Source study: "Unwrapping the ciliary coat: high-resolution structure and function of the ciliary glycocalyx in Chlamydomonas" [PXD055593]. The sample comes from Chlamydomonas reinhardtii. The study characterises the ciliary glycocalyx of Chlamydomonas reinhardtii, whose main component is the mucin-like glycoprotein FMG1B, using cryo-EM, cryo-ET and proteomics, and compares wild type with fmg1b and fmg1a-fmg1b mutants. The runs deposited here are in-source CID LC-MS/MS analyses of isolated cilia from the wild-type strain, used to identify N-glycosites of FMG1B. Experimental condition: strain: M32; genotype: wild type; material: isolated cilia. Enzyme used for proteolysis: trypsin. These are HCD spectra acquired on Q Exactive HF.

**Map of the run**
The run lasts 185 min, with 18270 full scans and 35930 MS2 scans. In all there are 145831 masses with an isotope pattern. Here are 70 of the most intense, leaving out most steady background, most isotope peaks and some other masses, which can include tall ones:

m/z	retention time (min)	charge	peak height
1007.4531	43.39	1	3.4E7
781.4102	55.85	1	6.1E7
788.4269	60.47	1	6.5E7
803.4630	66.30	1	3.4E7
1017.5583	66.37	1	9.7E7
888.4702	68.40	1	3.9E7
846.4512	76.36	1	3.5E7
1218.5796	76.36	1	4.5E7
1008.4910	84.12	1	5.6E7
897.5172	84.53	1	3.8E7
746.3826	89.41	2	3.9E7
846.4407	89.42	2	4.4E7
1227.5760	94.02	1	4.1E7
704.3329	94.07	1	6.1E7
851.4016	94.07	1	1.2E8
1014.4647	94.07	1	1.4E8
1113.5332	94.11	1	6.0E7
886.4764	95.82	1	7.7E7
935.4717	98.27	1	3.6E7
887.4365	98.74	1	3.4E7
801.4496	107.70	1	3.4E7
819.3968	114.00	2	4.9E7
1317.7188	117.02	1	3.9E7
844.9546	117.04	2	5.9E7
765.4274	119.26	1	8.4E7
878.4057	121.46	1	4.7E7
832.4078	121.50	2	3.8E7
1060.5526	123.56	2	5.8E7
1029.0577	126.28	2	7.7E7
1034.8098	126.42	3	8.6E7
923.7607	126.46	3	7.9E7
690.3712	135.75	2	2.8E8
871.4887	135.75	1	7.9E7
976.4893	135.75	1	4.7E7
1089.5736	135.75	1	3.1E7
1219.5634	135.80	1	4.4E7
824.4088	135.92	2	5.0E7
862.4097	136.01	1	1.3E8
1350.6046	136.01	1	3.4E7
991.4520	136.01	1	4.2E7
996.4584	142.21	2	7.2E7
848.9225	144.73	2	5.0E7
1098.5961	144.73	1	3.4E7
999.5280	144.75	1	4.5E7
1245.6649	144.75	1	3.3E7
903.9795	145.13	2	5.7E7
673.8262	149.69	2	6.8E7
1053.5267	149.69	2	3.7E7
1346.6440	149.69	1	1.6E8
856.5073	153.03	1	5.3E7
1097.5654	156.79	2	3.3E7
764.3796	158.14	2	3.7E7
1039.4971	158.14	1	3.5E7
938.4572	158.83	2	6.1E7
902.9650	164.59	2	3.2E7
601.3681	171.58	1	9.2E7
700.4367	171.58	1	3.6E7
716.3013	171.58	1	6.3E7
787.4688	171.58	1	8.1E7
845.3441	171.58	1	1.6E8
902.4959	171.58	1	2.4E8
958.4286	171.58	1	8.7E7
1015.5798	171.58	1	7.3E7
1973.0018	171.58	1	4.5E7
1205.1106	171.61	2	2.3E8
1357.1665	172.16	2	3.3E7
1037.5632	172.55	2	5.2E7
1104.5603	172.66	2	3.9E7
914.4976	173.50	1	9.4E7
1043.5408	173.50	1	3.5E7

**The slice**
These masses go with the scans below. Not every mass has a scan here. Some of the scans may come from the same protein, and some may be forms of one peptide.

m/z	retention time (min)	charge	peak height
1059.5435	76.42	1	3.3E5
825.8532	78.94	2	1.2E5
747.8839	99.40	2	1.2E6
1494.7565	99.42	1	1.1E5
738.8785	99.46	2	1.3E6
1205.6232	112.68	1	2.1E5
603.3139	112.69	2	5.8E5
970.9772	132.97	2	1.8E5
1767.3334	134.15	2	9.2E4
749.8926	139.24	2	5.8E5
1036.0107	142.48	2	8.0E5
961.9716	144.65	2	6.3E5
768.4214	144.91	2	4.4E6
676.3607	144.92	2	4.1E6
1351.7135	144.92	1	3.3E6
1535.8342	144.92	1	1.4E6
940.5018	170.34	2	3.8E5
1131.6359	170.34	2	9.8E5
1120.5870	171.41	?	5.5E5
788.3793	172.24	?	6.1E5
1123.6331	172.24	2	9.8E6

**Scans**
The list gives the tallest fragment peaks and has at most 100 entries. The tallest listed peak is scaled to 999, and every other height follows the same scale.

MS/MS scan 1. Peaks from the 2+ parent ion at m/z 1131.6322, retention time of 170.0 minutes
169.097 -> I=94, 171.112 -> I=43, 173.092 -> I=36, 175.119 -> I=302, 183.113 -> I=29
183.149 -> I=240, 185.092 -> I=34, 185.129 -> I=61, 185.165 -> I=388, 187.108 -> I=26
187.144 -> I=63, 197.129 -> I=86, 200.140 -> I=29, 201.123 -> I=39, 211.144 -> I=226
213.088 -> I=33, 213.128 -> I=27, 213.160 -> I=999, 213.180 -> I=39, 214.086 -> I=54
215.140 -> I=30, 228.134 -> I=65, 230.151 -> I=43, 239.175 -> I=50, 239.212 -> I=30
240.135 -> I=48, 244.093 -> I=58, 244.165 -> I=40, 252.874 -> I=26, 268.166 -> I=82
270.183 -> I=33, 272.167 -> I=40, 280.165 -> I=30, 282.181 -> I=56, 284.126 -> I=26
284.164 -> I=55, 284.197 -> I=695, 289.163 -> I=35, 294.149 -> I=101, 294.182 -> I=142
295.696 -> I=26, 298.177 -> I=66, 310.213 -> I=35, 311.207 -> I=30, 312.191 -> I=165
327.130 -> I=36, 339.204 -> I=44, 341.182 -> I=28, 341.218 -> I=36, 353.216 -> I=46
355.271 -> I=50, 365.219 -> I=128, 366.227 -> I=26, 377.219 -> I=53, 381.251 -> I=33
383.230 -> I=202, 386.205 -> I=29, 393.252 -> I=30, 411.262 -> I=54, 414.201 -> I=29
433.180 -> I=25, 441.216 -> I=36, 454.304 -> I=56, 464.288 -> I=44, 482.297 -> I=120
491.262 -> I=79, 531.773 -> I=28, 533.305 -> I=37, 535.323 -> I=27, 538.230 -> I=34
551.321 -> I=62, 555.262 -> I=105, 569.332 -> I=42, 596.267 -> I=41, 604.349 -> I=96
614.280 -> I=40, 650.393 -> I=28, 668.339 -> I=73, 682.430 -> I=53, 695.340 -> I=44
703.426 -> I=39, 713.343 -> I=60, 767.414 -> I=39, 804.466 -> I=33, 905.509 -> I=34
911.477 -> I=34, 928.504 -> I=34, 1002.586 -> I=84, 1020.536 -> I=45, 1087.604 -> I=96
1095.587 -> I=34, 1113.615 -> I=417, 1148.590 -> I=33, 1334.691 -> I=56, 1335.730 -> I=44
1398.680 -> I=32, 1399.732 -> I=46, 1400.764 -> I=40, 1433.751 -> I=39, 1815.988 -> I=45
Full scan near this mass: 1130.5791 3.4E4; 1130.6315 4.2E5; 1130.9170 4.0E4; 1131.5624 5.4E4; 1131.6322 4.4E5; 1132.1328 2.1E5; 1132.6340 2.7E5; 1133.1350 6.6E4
Proposed sequence: VLAVPLTAVSVQDTTVLNFM[+15.9949]K
Confidence: 90%
Other possibilities: -
Protein: Flagellar associated protein (CHLRE_02g081050v5, A0A2K3E0J7)
Peak identities: y_2 (294.149) | y_3 (441.216) | y_4 (555.262) | y_5 (668.339) | y_6 (767.414) | y_12 (1398.680) | b_2 (213.160) | b_3 (284.197) | y_2-CH4SO (230.151) | y_3-CH4SO (377.219) | y_4-CH4SO (491.262) | y_4-NH3 (538.230) | y_5-CH4SO (604.349) | y_7-CH4SO (804.466) | y_8-CH4SO (905.509) | y_9-CH4SO (1020.536) | y_10-CH4SO (1148.590) | y_12-CH4SO (1334.691) | y_17-CH4SO (1815.988) | a_2 (185.165) | internal-AVP (268.166) | internal-PLT-H2O (294.182) | internal-VPL (310.213) | internal-PLT (312.191) | internal-LAVP (381.251) | internal-PLTA (383.230) | internal-VPLT (411.262) | internal-PLTAV (482.297) | internal-PLTAVS (569.332)

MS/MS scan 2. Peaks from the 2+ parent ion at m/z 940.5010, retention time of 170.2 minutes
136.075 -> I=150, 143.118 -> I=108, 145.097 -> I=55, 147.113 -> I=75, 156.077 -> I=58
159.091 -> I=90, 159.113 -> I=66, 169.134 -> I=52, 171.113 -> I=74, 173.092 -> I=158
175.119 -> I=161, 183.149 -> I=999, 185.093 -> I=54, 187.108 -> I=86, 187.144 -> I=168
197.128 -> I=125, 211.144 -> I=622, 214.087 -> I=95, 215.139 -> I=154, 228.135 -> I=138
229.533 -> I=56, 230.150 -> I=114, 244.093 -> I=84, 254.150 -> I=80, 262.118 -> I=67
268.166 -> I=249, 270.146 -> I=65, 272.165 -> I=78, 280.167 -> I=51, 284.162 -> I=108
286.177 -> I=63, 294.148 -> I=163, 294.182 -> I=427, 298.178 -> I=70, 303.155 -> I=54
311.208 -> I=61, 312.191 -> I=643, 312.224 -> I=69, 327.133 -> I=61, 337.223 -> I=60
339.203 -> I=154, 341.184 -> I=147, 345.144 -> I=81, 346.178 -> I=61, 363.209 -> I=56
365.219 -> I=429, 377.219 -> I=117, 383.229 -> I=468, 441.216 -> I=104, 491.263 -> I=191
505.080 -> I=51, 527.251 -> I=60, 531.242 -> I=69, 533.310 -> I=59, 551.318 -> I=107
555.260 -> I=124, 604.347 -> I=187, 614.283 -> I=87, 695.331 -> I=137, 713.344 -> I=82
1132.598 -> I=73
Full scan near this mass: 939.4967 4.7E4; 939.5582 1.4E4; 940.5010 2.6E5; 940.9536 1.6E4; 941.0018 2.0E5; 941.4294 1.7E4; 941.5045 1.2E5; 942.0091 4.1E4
Relative to scan 1, this peptide measures about 382.26 Da lighter. The two peak together, so the shorter may have broken off the longer in the ion source. Recurring here: that scan's y_2, y_3 and y_4.
Proposed sequence: PLTAVSVQDTTVLNFM[+15.9949]K
Confidence: 90%
Other possibilities: -
Protein: Flagellar associated protein (CHLRE_02g081050v5, A0A2K3E0J7)
Peak identities: y_1 (147.113) | y_2 (294.148) | y_3 (441.216) | y_4 (555.260) | b_2 (211.144) | b_3 (312.191) | b_4 (383.229) | y_2-CH4SO (230.150) | y_3-CH4SO (377.219) | y_4-CH4SO (491.263) | y_5-CH4SO (604.347) | b_3-H2O (294.182) | b_4-H2O (365.219) | b_6-H2O (551.318) | a_2 (183.149) | internal-AV-CO (143.118) | internal-TA-CO (145.097) | internal-VS-CO (159.113) | internal-AV (171.113) | internal-TA (173.092) | internal-VS (187.108) | internal-LT-CO (187.144) | internal-LT-H2O (197.128) | internal-LT (215.139) | internal-VQ (228.135) | internal-QD (244.093) | internal-NF (262.118) | internal-LTA-H2O (268.166) | internal-LTA (286.177)

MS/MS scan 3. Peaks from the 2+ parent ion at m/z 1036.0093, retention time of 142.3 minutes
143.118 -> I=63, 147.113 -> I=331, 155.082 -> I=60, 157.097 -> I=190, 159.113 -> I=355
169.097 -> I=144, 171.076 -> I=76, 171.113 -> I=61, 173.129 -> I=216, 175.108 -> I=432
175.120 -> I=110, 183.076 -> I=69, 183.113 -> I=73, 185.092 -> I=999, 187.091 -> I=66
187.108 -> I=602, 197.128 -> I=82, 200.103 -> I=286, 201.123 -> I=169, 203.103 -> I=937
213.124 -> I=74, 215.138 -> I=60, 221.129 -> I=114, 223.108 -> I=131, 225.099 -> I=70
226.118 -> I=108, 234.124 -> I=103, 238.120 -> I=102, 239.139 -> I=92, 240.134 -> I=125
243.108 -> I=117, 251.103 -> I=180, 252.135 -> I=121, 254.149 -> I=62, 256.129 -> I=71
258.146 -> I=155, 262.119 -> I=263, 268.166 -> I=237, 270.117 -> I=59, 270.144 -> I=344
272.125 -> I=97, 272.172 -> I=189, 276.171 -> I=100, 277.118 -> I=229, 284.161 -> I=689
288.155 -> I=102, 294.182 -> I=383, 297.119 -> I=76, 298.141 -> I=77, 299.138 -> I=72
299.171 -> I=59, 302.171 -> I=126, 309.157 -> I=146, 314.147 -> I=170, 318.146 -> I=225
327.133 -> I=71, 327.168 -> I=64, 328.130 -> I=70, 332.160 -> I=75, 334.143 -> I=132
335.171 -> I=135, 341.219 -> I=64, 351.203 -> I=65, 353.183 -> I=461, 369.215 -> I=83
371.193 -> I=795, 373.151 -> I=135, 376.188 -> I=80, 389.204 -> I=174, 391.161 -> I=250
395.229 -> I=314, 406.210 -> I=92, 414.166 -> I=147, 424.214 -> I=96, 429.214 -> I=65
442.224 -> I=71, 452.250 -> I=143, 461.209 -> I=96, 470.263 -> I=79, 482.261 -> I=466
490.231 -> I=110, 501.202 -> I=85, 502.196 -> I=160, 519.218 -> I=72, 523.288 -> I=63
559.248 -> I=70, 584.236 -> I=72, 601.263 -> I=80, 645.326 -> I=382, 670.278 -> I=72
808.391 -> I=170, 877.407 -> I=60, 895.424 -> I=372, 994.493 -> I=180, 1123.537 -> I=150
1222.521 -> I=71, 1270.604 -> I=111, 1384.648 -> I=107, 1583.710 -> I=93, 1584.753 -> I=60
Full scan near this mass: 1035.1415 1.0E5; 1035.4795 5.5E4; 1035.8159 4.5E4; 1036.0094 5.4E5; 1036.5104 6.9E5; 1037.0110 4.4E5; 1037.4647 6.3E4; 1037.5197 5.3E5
Proposed sequence: TTVSVAQNFEVSYYSTFK
Confidence: 99%
Other possibilities: -
Protein: Flagellar associated protein (CHLRE_02g081050v5, A0A2K3E0J7)
Peak identities: y_1 (147.113) | y_2 (294.182) | y_3 (395.229) | y_4 (482.261) | y_5 (645.326) | y_6 (808.391) | y_7 (895.424) | y_8 (994.493) | y_9 (1123.537) | y_10 (1270.604) | y_11 (1384.648) | b_2 (203.103) | b_3 (302.171) | b_4 (389.204) | y_2-H2O (276.171) | y_7-H2O (877.407) | b_2-H2O (185.092) | b_3-H2O (284.161) | b_4-H2O (371.193) | b_5-H2O (470.263) | a_2 (175.108) | internal-VA-CO (143.118) | internal-VS-CO (159.113) | internal-VS-H2O (169.097) | internal-VA (171.113) | internal-TV-CO (173.129) | internal-TV-H2O (183.113) | internal-VS (187.108) | internal-AQ (200.103) | internal-TV (201.123) | internal-SY-CO (223.108) | internal-NF-CO (234.124) | internal-SVA-H2O (240.134) | internal-QN (243.108) | internal-SY (251.103) | internal-SVA (258.146) | internal-NF (262.119) | internal-TVS-H2O (270.144) | internal-FE (277.118) | internal-TVS (288.155) | internal-YY-CO (299.138) | internal-VAQ (299.171) | internal-AQN (314.147) | internal-YY (327.133) | internal-NFE-H2O (373.151) | internal-FEV (376.188) | internal-NFE (391.161) | internal-SYY (414.166) | internal-NFEV (490.231) | internal-SYYS (501.202) | internal-QNFE (519.218)

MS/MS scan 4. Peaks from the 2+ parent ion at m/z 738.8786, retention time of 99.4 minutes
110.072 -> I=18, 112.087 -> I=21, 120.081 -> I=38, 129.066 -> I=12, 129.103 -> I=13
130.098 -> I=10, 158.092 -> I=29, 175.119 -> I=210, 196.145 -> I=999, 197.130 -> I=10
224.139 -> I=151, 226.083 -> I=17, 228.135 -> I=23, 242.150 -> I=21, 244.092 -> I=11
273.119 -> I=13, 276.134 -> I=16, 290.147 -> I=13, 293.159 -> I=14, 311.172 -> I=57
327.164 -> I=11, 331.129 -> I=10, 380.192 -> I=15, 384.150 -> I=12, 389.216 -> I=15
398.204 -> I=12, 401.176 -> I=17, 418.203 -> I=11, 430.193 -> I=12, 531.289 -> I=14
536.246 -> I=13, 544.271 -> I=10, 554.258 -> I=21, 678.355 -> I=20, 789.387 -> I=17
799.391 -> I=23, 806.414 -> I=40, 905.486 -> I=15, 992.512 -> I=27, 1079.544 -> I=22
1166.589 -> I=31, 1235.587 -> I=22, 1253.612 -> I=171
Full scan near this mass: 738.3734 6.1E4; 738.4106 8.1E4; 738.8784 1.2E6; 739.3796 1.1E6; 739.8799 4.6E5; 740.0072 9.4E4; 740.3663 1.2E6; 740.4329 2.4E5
Proposed sequence: QIS[-18.0106]SSSVQFLQDR
Confidence: 70%
Other possibilities: -
Protein: Flagellar associated protein (CHLRE_02g081050v5, A0A2K3E0J7), if the peptide is right
Peak identities: y_1 (175.119) | y_2 (290.147) | y_3 (418.203) | y_4 (531.289) | y_5 (678.355) | y_6 (806.414) | y_7 (905.486) | y_8 (992.512) | y_9 (1079.544) | y_10 (1166.589) | y_11 (1235.587) | b_2 (242.150) | b_3 (311.172) | b_4 (398.204) | b_8 (799.391) | y_1-NH3 (158.092) | y_2-NH3 (273.119) | y_3-NH3 (401.176) | y_6-NH3 (789.387) | b_2-H2O (224.139) | b_3-H2O (293.159) | b_4-H2O (380.192) | b_6-H2O (554.258) | internal-S[-18.0106]SS-H2O (226.083) | internal-S[-18.0106]SS (244.092) | internal-QFL (389.216) | imm R-NH3 (112.087) | imm F (120.081)

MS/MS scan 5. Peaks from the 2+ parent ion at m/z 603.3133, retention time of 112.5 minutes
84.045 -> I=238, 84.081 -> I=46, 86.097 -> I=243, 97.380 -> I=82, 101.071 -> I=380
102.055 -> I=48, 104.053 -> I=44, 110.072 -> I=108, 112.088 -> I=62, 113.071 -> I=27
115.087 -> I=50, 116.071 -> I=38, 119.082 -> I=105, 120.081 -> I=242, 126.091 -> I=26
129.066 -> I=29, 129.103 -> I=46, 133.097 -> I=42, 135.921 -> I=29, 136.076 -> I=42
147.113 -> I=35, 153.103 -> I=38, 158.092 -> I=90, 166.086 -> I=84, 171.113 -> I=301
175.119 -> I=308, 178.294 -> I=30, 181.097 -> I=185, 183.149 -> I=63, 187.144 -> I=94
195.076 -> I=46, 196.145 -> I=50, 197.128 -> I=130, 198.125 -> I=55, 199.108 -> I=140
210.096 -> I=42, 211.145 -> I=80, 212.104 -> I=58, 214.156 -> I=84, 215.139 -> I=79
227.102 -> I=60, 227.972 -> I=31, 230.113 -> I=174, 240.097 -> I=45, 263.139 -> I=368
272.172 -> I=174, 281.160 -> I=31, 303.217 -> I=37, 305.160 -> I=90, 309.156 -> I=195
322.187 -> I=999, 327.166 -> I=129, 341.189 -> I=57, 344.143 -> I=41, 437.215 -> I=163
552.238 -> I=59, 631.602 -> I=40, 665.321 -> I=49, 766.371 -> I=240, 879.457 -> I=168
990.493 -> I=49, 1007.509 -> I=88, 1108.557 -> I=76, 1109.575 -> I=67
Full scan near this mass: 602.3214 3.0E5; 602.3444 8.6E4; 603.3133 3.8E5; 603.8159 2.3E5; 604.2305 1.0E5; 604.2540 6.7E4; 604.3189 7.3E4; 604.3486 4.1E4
Proposed sequence: PTQITLDDFR
Confidence: 99%
Other possibilities: -
Protein: Flagellar associated protein (CHLRE_02g081050v5, A0A2K3E0J7)
Peak identities: y_1 (175.119) | y_2 (322.187) | y_3 (437.215) | y_4 (552.238) | y_5 (665.321) | y_6 (766.371) | y_7 (879.457) | y_8 (1007.509) | y_9 (1108.557) | b_2 (199.108) | b_3 (327.166) | y_1-NH3 (158.092) | y_2-NH3 (305.160) | y_8-NH3 (990.493) | b_2-H2O (181.097) | b_3-H2O (309.156) | a_2 (171.113) | internal-IT-CO (187.144) | internal-IT-H2O (197.128) | internal-TQ-H2O (212.104) | internal-IT (215.139) | internal-TQ (230.113) | internal-LDD (344.143) | imm Q-NH3 (84.045) | imm L/I (86.097) | imm Q (101.071) | imm R-NH3 (112.088) | imm F (120.081)

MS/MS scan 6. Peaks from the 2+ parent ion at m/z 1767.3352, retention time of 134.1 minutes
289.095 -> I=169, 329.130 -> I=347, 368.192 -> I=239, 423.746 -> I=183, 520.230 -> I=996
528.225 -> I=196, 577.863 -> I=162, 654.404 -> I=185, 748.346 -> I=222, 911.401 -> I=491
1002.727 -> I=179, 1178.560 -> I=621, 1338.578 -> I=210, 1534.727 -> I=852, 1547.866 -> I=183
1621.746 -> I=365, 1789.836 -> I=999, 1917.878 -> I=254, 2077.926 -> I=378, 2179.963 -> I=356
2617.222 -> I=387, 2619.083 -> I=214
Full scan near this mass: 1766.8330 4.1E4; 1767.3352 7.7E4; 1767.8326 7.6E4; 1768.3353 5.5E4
Proposed sequence: VVLSSAAQC[+57.0215]PAAQATC[+57.0215]GAPASPVC[+57.0215]PAVYLDC[+57.0215]QGR with an M+1 precursor
Confidence: 85%
Other possibilities: -
Protein: Flagellar associated protein (CHLRE_02g081050v5, A0A2K3E0J7)
Peak identities: y_4 (520.230) | y_6 (748.346) | y_7 (911.401) | y_10 (1178.560) | y_11 (1338.578) | y_13 (1534.727) | y_14 (1621.746) | y_16 (1789.836) | y_18 (1917.878) | y_19 (2077.926) | y_25 (2617.222) | internal-QC[+57.0215] (289.095) | internal-C[+57.0215]PA (329.130) | internal-PAAQ (368.192)

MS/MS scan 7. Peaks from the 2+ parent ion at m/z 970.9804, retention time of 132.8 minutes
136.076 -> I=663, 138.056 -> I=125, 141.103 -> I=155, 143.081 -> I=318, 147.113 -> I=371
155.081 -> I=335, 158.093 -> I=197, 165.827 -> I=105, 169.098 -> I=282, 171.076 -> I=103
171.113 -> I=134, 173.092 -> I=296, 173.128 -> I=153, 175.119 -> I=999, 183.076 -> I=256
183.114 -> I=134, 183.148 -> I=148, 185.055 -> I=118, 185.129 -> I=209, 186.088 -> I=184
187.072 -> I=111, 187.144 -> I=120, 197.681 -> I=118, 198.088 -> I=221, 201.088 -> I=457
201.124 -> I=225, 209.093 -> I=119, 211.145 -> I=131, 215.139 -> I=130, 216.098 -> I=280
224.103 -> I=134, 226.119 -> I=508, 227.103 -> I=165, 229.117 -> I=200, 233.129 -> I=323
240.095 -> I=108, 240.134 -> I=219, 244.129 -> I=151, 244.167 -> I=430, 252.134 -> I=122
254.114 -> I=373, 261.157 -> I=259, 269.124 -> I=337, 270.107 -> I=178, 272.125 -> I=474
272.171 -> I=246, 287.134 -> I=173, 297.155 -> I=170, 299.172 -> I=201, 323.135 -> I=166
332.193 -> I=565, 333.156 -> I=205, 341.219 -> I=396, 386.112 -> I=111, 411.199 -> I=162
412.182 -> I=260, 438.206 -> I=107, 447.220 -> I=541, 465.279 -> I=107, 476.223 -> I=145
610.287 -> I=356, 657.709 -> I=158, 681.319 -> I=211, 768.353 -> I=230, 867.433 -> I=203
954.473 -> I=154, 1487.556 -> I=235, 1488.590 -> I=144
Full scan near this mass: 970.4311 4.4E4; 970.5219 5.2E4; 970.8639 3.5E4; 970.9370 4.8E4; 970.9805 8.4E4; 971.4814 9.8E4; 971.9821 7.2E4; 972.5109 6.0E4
Proposed sequence: EAAANTAFNAIVSAYN[+0.9840]ANK
Confidence: 98%
Other possibilities: -
Protein: Flagellar associated protein (CHLRE_02g081050v5, A0A2K3E0J7)
Peak identities: y_1 (147.113) | y_2 (261.157) | y_3 (332.193) | y_4 (447.220) | y_5 (610.287) | y_6 (681.319) | y_7 (768.353) | b_2 (201.088) | b_3 (272.125) | b_2-H2O (183.076) | b_3-H2O (254.114) | a_2 (173.092) | a_3 (244.129) | internal-ANT-H2O (269.124) | internal-ANT (287.134) | internal-NAI (299.172) | internal-AFN (333.156) | imm Y (136.076)

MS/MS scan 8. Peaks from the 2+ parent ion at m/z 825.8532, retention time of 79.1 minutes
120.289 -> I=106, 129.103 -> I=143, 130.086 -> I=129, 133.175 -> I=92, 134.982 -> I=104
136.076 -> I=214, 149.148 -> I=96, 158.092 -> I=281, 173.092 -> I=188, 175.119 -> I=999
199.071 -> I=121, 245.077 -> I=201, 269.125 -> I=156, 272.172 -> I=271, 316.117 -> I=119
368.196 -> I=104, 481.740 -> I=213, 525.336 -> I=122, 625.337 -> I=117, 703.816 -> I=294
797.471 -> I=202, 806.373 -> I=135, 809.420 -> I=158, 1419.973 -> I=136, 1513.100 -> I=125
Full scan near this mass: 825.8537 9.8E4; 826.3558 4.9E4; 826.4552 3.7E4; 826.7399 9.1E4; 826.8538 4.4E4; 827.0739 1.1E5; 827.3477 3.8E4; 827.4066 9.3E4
Proposed sequence: EDAEEDRIEEMER
Confidence: 90%
Other possibilities: -
Protein: Axonemal inner arm dynein I1/f subunit (FAP120, A8I2N3)
Peak identities: y_1 (175.119) | y_6 (806.373) | y_7++ (481.740) | y_11++ (703.816) | b_2 (245.077) | b_3 (316.117) | y_1-NH3 (158.092)

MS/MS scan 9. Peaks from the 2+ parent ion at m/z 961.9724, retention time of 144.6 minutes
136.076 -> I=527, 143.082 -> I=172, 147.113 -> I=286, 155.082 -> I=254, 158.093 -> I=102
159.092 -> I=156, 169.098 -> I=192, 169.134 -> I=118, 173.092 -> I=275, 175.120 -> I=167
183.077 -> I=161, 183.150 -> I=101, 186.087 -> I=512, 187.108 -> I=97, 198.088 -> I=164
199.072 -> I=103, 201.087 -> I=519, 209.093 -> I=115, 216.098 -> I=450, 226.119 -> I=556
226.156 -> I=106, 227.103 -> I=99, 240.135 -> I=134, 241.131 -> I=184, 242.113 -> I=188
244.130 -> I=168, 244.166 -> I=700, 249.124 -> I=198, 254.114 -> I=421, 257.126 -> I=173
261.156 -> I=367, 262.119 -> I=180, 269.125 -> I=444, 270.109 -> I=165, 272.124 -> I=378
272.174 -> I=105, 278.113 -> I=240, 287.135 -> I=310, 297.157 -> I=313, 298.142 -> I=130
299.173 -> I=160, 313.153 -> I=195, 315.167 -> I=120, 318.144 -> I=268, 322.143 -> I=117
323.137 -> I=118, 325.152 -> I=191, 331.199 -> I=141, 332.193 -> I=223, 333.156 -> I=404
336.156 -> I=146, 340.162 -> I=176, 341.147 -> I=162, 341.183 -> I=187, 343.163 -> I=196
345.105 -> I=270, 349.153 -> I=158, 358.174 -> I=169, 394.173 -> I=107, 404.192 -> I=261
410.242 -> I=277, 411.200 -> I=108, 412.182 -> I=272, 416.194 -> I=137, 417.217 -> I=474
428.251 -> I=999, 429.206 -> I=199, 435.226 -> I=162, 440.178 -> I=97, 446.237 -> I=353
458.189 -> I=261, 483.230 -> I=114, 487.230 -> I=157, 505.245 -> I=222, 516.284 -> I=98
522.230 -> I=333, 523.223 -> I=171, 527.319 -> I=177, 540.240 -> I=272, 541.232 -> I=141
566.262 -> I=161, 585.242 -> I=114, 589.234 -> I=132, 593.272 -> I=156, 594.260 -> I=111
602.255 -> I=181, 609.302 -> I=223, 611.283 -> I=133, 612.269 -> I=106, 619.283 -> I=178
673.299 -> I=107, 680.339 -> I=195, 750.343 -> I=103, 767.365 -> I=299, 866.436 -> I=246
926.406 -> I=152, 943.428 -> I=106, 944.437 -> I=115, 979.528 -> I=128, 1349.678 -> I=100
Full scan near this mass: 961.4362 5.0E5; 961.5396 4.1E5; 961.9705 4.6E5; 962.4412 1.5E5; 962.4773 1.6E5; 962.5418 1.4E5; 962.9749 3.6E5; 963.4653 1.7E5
Proposed sequence: EAAANTAFN[-17.0265]AIVSAYNANK
Confidence: 35%
Other possibilities: EAAAN[-17.0265]TAFNAIVSAYNANK (35%)
Positional isomers that this scan does not fully resolve.
Protein: Flagellar associated protein (CHLRE_02g081050v5, A0A2K3E0J7), if the peptide is right
Peak identities for the first candidate: y_1 (147.113) | y_2 (261.156) | y_3 (332.193) | y_4 (446.237) | y_5 (609.302) | y_6 (680.339) | y_7 (767.365) | y_8 (866.436) | y_9 (979.528) | b_2 (201.087) | b_3 (272.124) | b_4 (343.163) | y_3-NH3 (315.167) | y_4-NH3 (429.206) | y_7-NH3 (750.343) | b_2-H2O (183.077) | b_3-H2O (254.114) | b_4-H2O (325.152) | b_5-NH3 (440.178) | b_6-H2O (540.240) | b_6-NH3 (541.232) | b_7-H2O (611.283) | b_7-NH3 (612.269) | b_10-H2O (926.406) | a_2 (173.092) | a_3 (244.130) | internal-AAN (257.126) | internal-ANT-H2O (269.125) | internal-ANT (287.135) | internal-SAY (322.143) | internal-AYN (349.153) | internal-AANT (358.174) | imm Y (136.076)

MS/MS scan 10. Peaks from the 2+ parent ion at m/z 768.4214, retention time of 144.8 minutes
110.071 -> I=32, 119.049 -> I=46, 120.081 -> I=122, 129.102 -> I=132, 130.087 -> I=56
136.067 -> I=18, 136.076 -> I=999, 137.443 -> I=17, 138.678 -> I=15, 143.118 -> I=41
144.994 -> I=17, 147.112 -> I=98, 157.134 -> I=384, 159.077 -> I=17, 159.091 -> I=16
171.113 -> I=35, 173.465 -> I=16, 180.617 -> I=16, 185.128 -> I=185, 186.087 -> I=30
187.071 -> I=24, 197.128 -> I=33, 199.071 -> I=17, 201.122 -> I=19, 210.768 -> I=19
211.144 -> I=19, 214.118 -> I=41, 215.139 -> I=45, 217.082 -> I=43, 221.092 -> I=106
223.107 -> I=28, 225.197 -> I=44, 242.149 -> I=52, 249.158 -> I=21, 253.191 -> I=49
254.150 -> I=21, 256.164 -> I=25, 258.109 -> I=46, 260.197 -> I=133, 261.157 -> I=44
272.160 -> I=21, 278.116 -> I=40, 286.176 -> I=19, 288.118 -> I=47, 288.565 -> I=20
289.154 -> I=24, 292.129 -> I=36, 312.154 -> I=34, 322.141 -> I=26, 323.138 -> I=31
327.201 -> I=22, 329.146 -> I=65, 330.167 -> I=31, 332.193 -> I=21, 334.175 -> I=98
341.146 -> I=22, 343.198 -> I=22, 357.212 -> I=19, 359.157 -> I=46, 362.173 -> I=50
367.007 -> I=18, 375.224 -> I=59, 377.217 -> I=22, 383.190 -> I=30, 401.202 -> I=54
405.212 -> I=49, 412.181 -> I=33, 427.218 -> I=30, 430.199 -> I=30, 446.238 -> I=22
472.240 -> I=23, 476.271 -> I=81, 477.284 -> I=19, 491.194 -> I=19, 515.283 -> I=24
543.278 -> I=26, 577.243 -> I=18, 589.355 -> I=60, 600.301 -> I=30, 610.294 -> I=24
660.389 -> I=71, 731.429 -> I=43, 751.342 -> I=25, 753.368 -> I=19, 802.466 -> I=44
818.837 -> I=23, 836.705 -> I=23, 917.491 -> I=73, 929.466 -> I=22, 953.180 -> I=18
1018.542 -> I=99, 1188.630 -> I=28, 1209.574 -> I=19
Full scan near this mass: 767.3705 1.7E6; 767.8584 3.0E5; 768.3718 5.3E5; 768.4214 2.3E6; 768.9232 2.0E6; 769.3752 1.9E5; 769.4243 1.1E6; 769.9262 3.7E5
Proposed sequence: ALYGLTDAAALTDLK
Confidence: 99%
Other possibilities: -
Protein: Flagellar associated protein (CHLRE_02g081050v5, A0A2K3E0J7)
Peak identities: y_1 (147.112) | y_2 (260.197) | y_3 (375.224) | y_4 (476.271) | y_5 (589.355) | y_6 (660.389) | y_7 (731.429) | y_8 (802.466) | y_9 (917.491) | y_10 (1018.542) | b_2 (185.128) | b_4 (405.212) | y_1-H2O (129.102) | y_1-NH3 (130.087) | y_3-H2O (357.212) | b_10-H2O (929.466) | a_2 (157.134) | a_4 (377.217) | internal-GL-CO (143.118) | internal-DA-CO (159.077) | internal-GL (171.113) | internal-DA (187.071) | internal-LT-H2O (197.128) | internal-TD-H2O (199.071) | internal-AAA (214.118) | internal-LT (215.139) | internal-TD (217.082) | internal-YG (221.092) | internal-GLT-H2O (254.150) | internal-AAL (256.164) | internal-DAA (258.109) | internal-GLT (272.160) | internal-ALT (286.176) | internal-TDA (288.118) | internal-LTD-H2O (312.154) | internal-AAAL (327.201) | internal-DAAA (329.146) | internal-LTD (330.167) | internal-LYG (334.175) | internal-TDAA (359.157) | internal-LTDA (401.202) | imm Y (136.076)

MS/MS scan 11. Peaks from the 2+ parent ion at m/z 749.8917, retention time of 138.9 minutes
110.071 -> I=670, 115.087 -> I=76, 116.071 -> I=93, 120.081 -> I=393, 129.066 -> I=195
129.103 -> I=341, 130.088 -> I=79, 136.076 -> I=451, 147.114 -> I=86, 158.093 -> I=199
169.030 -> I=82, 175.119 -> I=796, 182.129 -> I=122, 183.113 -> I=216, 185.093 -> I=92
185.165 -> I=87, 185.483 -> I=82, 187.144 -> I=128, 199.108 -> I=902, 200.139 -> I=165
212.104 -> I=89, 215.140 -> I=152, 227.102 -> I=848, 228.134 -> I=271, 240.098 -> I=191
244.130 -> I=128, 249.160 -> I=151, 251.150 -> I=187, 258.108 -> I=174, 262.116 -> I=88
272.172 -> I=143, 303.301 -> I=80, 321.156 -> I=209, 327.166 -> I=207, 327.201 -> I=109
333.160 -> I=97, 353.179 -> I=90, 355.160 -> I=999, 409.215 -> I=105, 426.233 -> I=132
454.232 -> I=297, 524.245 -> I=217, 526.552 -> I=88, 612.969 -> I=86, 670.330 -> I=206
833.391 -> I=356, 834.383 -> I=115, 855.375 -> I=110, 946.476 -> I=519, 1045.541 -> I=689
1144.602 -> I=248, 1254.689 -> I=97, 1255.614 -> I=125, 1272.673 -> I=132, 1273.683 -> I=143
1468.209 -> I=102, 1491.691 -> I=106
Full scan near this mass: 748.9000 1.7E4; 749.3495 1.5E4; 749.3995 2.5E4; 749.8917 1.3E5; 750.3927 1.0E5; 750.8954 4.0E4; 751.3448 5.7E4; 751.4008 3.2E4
Proposed sequence: PEQVVLYFNAYR
Confidence: 99%
Other possibilities: -
Protein: Flagellar associated protein (CHLRE_02g081050v5, A0A2K3E0J7)
Peak identities: y_1 (175.119) | y_3 (409.215) | y_5 (670.330) | y_6 (833.391) | y_7 (946.476) | y_8 (1045.541) | y_9 (1144.602) | y_10 (1272.673) | b_2 (227.102) | b_3 (355.160) | b_4 (454.232) | y_1-NH3 (158.093) | y_2-NH3 (321.156) | a_2 (199.108) | a_3 (327.166) | a_4 (426.233) | internal-QV-CO (200.139) | internal-QV (228.134) | internal-EQ-H2O (240.098) | internal-EQ (258.108) | internal-FN (262.116) | internal-QVV (327.201) | imm F (120.081) | imm Y (136.076) | y_10 M+1 (1273.683)

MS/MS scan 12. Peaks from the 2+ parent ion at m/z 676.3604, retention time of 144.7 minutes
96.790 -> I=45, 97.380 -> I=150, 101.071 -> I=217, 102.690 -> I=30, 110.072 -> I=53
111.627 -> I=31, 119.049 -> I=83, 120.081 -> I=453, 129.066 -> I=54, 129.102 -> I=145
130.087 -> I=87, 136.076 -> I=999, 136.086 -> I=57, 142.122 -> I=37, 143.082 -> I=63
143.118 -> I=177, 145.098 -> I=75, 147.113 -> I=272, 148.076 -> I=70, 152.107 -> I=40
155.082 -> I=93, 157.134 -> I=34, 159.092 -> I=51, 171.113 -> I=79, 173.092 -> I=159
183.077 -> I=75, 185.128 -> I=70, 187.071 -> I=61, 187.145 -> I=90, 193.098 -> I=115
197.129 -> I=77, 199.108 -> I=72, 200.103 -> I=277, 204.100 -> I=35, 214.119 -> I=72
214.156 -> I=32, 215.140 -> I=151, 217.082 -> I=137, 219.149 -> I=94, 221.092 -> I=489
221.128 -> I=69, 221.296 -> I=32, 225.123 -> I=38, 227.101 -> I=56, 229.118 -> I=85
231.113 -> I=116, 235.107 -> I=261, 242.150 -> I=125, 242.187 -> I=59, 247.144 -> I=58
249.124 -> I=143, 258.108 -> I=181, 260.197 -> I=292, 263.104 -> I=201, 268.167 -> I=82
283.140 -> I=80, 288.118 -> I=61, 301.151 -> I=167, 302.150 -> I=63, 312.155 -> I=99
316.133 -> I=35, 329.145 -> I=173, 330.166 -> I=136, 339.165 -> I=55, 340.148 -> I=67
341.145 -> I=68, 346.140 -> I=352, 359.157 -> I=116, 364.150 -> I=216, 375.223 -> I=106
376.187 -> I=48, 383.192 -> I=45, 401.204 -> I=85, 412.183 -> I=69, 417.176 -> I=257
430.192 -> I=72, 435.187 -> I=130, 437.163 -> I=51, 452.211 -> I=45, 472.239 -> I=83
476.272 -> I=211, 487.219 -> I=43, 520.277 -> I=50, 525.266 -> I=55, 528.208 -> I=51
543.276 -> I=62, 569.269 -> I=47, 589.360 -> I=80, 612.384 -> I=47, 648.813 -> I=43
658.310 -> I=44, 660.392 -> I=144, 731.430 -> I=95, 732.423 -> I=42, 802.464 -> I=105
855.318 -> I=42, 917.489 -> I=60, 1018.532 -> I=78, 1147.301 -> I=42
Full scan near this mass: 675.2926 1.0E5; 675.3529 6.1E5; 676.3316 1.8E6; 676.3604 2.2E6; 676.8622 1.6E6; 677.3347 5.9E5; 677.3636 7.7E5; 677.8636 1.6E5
Relative to scan 10, the neutral mass is about 184.12 Da lighter. The two peak together, so the shorter may have broken off the longer in the ion source. Shared peaks include that scan's y_3, y_4, y_5, y_6, y_7, y_8, y_9 and y_10. Shifted by that mass: that scan's b_4 to 221.092 (b_2 here).
Proposed sequence: YGLTDAAALTDLK
Confidence: 99%
Other possibilities: -
Protein: Flagellar associated protein (CHLRE_02g081050v5, A0A2K3E0J7)
Peak identities: y_1 (147.113) | y_2 (260.197) | y_3 (375.223) | y_4 (476.272) | y_5 (589.360) | y_6 (660.392) | y_7 (731.430) | y_8 (802.464) | y_9 (917.489) | y_10 (1018.532) | b_2 (221.092) | y_1-H2O (129.102) | y_1-NH3 (130.087) | y_2-H2O (242.187) | a_2 (193.098) | internal-AAA (214.119) | internal-DAA (258.108) | internal-TDA (288.118) | internal-LTD-H2O (312.155) | internal-DAAA (329.145) | internal-LTD (330.166) | internal-TDAA (359.157) | internal-LTDA (401.204) | imm Y (136.076)

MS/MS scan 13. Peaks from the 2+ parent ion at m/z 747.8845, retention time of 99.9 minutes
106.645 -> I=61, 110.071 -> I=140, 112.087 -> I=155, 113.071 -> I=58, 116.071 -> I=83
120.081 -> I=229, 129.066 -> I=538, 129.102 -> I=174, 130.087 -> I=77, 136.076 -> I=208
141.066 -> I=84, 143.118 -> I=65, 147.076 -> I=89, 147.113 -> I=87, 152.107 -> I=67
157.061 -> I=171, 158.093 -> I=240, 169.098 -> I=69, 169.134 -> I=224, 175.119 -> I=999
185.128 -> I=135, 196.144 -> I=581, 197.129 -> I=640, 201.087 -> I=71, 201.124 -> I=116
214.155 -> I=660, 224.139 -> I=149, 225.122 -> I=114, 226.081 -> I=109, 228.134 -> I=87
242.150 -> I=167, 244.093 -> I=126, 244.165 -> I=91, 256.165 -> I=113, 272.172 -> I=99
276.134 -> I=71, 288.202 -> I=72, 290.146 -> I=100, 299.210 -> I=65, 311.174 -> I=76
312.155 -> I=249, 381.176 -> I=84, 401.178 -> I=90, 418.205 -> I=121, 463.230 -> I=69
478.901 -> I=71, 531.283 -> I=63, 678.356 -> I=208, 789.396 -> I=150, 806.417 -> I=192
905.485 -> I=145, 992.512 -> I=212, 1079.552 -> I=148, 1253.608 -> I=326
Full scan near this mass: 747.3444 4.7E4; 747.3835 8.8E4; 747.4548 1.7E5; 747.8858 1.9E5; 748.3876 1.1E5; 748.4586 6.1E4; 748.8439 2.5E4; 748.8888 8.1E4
Proposed sequence: QISSSSVQFLQDR
Confidence: 99%
Other possibilities: -
Protein: Flagellar associated protein (CHLRE_02g081050v5, A0A2K3E0J7)
Peak identities: y_1 (175.119) | y_2 (290.146) | y_3 (418.205) | y_4 (531.283) | y_5 (678.356) | y_6 (806.417) | y_7 (905.485) | y_8 (992.512) | y_9 (1079.552) | y_11 (1253.608) | b_2 (242.150) | y_1-NH3 (158.093) | y_3-NH3 (401.178) | y_6-NH3 (789.396) | b_2-H2O (224.139) | b_2-NH3 (225.122) | b_3-H2O (311.174) | b_3-NH3 (312.155) | a_2 (214.155) | internal-IS (201.124) | internal-VQ (228.134) | internal-QD (244.093) | internal-QF (276.134) | imm R-NH3 (112.087) | imm F (120.081)

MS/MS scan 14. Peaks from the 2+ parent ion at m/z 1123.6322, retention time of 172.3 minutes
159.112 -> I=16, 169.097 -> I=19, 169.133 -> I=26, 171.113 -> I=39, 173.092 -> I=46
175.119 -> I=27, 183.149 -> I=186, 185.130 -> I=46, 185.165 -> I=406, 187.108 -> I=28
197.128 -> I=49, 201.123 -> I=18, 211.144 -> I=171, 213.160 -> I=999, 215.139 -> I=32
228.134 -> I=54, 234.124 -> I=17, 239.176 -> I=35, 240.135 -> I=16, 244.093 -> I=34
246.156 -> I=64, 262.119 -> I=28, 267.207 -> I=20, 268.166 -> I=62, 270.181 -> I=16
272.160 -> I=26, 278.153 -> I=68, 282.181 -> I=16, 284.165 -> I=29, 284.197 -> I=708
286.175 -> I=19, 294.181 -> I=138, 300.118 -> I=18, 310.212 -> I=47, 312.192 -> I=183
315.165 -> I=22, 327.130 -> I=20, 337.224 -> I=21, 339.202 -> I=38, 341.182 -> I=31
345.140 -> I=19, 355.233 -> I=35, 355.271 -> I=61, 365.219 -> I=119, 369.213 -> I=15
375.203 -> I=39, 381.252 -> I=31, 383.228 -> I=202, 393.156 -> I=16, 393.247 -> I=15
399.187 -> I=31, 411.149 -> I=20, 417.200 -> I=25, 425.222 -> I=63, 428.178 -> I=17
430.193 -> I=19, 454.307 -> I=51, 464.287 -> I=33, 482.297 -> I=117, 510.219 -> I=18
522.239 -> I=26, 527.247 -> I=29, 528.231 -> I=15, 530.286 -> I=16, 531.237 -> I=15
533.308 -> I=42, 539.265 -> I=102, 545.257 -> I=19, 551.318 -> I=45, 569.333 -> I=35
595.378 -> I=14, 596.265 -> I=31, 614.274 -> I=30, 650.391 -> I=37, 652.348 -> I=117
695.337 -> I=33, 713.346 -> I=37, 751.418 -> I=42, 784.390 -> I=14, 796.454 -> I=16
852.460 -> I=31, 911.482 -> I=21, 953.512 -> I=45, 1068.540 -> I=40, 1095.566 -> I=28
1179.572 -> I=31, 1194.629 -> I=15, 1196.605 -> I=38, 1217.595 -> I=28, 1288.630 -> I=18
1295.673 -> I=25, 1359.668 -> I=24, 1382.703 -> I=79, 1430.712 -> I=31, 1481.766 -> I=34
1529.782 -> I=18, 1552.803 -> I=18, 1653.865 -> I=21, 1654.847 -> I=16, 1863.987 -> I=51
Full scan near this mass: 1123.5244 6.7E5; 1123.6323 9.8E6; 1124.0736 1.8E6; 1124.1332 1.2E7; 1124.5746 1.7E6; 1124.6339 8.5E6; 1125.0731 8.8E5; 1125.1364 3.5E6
Against scan 1, the neutral mass is about 16.00 Da lighter. The peaks in common include scan 1's b_2 and b_3. Moved by the same mass: that scan's y_2 to 278.153, y_3 to 425.222, y_4 to 539.265, y_5 to 652.348, y_6 to 751.418.
Proposed sequence: VLAVPLTAVSVQDTTVLNFMK
Confidence: 99%
Other possibilities: -
Protein: Flagellar associated protein (CHLRE_02g081050v5, A0A2K3E0J7)
Peak identities: y_2 (278.153) | y_3 (425.222) | y_4 (539.265) | y_5 (652.348) | y_6 (751.418) | y_7 (852.460) | y_8 (953.512) | y_9 (1068.540) | y_10 (1196.605) | y_11 (1295.673) | y_12 (1382.703) | y_13 (1481.766) | y_14 (1552.803) | y_15 (1653.865) | y_17 (1863.987) | b_2 (213.160) | b_3 (284.197) | y_4-NH3 (522.239) | y_10-NH3 (1179.572) | a_2 (185.165) | internal-VS-CO (159.112) | internal-VS-H2O (169.097) | internal-VP-CO (169.133) | internal-AV (171.113) | internal-TA (173.092) | internal-PL-CO (183.149) | internal-LA (185.130) | internal-VS (187.108) | internal-VP (197.128) | internal-TV (201.123) | internal-PL (211.144) | internal-LT (215.139) | internal-VQ (228.134) | internal-NF-CO (234.124) | internal-QD (244.093) | internal-NF (262.119) | internal-AVP (268.166) | internal-TAV (272.160) | internal-LTA (286.175) | internal-PLT-H2O (294.181) | internal-VPL (310.212) | internal-PLT (312.192) | internal-SVQ (315.165) | internal-QDT-H2O (327.130) | internal-QDT (345.140) | internal-LNF (375.203) | internal-LAVP (381.252) | internal-PLTA (383.228) | internal-NFM (393.156) | internal-DTTV (417.200) | internal-SVQD (430.193) | internal-PLTAV (482.297) | internal-PLTAVS (569.333)
Probably co-isolated: STLTDSLVAAAGIMAVEQAGDAR, 2+, precursor 1124.08. Ions: y_1 (175.119) | y_2 (246.156) | y_12 (1217.595) | y_13 (1288.630) | y_14 (1359.668) | y_15 (1430.712) | y_16 (1529.782)

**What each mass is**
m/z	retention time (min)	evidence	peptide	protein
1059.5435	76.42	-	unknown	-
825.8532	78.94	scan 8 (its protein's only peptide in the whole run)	EDAEEDRIEEMER	FAP120 (rests on one peptide)
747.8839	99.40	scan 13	QISSSSVQFLQDR	Flagellar associated protein (A0A2K3E0J7)
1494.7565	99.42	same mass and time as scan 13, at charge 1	QISSSSVQFLQDR	Flagellar associated protein (A0A2K3E0J7)
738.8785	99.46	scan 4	QIS[-18.0106]SSSVQFLQDR (uncertain)	Flagellar associated protein (A0A2K3E0J7), if the peptide is right
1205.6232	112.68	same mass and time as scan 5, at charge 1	PTQITLDDFR	Flagellar associated protein (A0A2K3E0J7)
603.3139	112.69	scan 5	PTQITLDDFR	Flagellar associated protein (A0A2K3E0J7)
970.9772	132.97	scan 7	EAAANTAFNAIVSAYN[+0.9840]ANK	Flagellar associated protein (A0A2K3E0J7)
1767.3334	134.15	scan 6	VVLSSAAQC[+57.0215]PAAQATC[+57.0215]GAPASPVC[+57.0215]PAVYLDC[+57.0215]QGR with an M+1 precursor	Flagellar associated protein (A0A2K3E0J7)
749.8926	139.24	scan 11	PEQVVLYFNAYR	Flagellar associated protein (A0A2K3E0J7)
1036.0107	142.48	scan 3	TTVSVAQNFEVSYYSTFK	Flagellar associated protein (A0A2K3E0J7)
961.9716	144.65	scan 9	EAAANTAFN[-17.0265]AIVSAYNANK (only a guess)	Flagellar associated protein (A0A2K3E0J7), if the peptide is right
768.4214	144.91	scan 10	ALYGLTDAAALTDLK	Flagellar associated protein (A0A2K3E0J7)
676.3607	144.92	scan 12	YGLTDAAALTDLK	Flagellar associated protein (A0A2K3E0J7)
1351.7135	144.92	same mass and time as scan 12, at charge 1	YGLTDAAALTDLK	Flagellar associated protein (A0A2K3E0J7)
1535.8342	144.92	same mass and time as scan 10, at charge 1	ALYGLTDAAALTDLK	Flagellar associated protein (A0A2K3E0J7)
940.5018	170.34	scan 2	PLTAVSVQDTTVLNFM[+15.9949]K	Flagellar associated protein (A0A2K3E0J7)
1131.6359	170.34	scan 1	VLAVPLTAVSVQDTTVLNFM[+15.9949]K	Flagellar associated protein (A0A2K3E0J7)
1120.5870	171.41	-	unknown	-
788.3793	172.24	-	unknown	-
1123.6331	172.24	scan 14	VLAVPLTAVSVQDTTVLNFMK	Flagellar associated protein (A0A2K3E0J7)

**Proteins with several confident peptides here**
- Scans 1, 2, 3, 5, 6, 7, 10, 11, 12, 13 and 14: 10 peptides of Flagellar associated protein (CHLRE_02g081050v5, A0A2K3E0J7). These scans cover residues 48-78, 114-134, 218-236, 270-281, 348-372 and 441-474 of its 529 residues. Scans 4 and 9 may belong here too.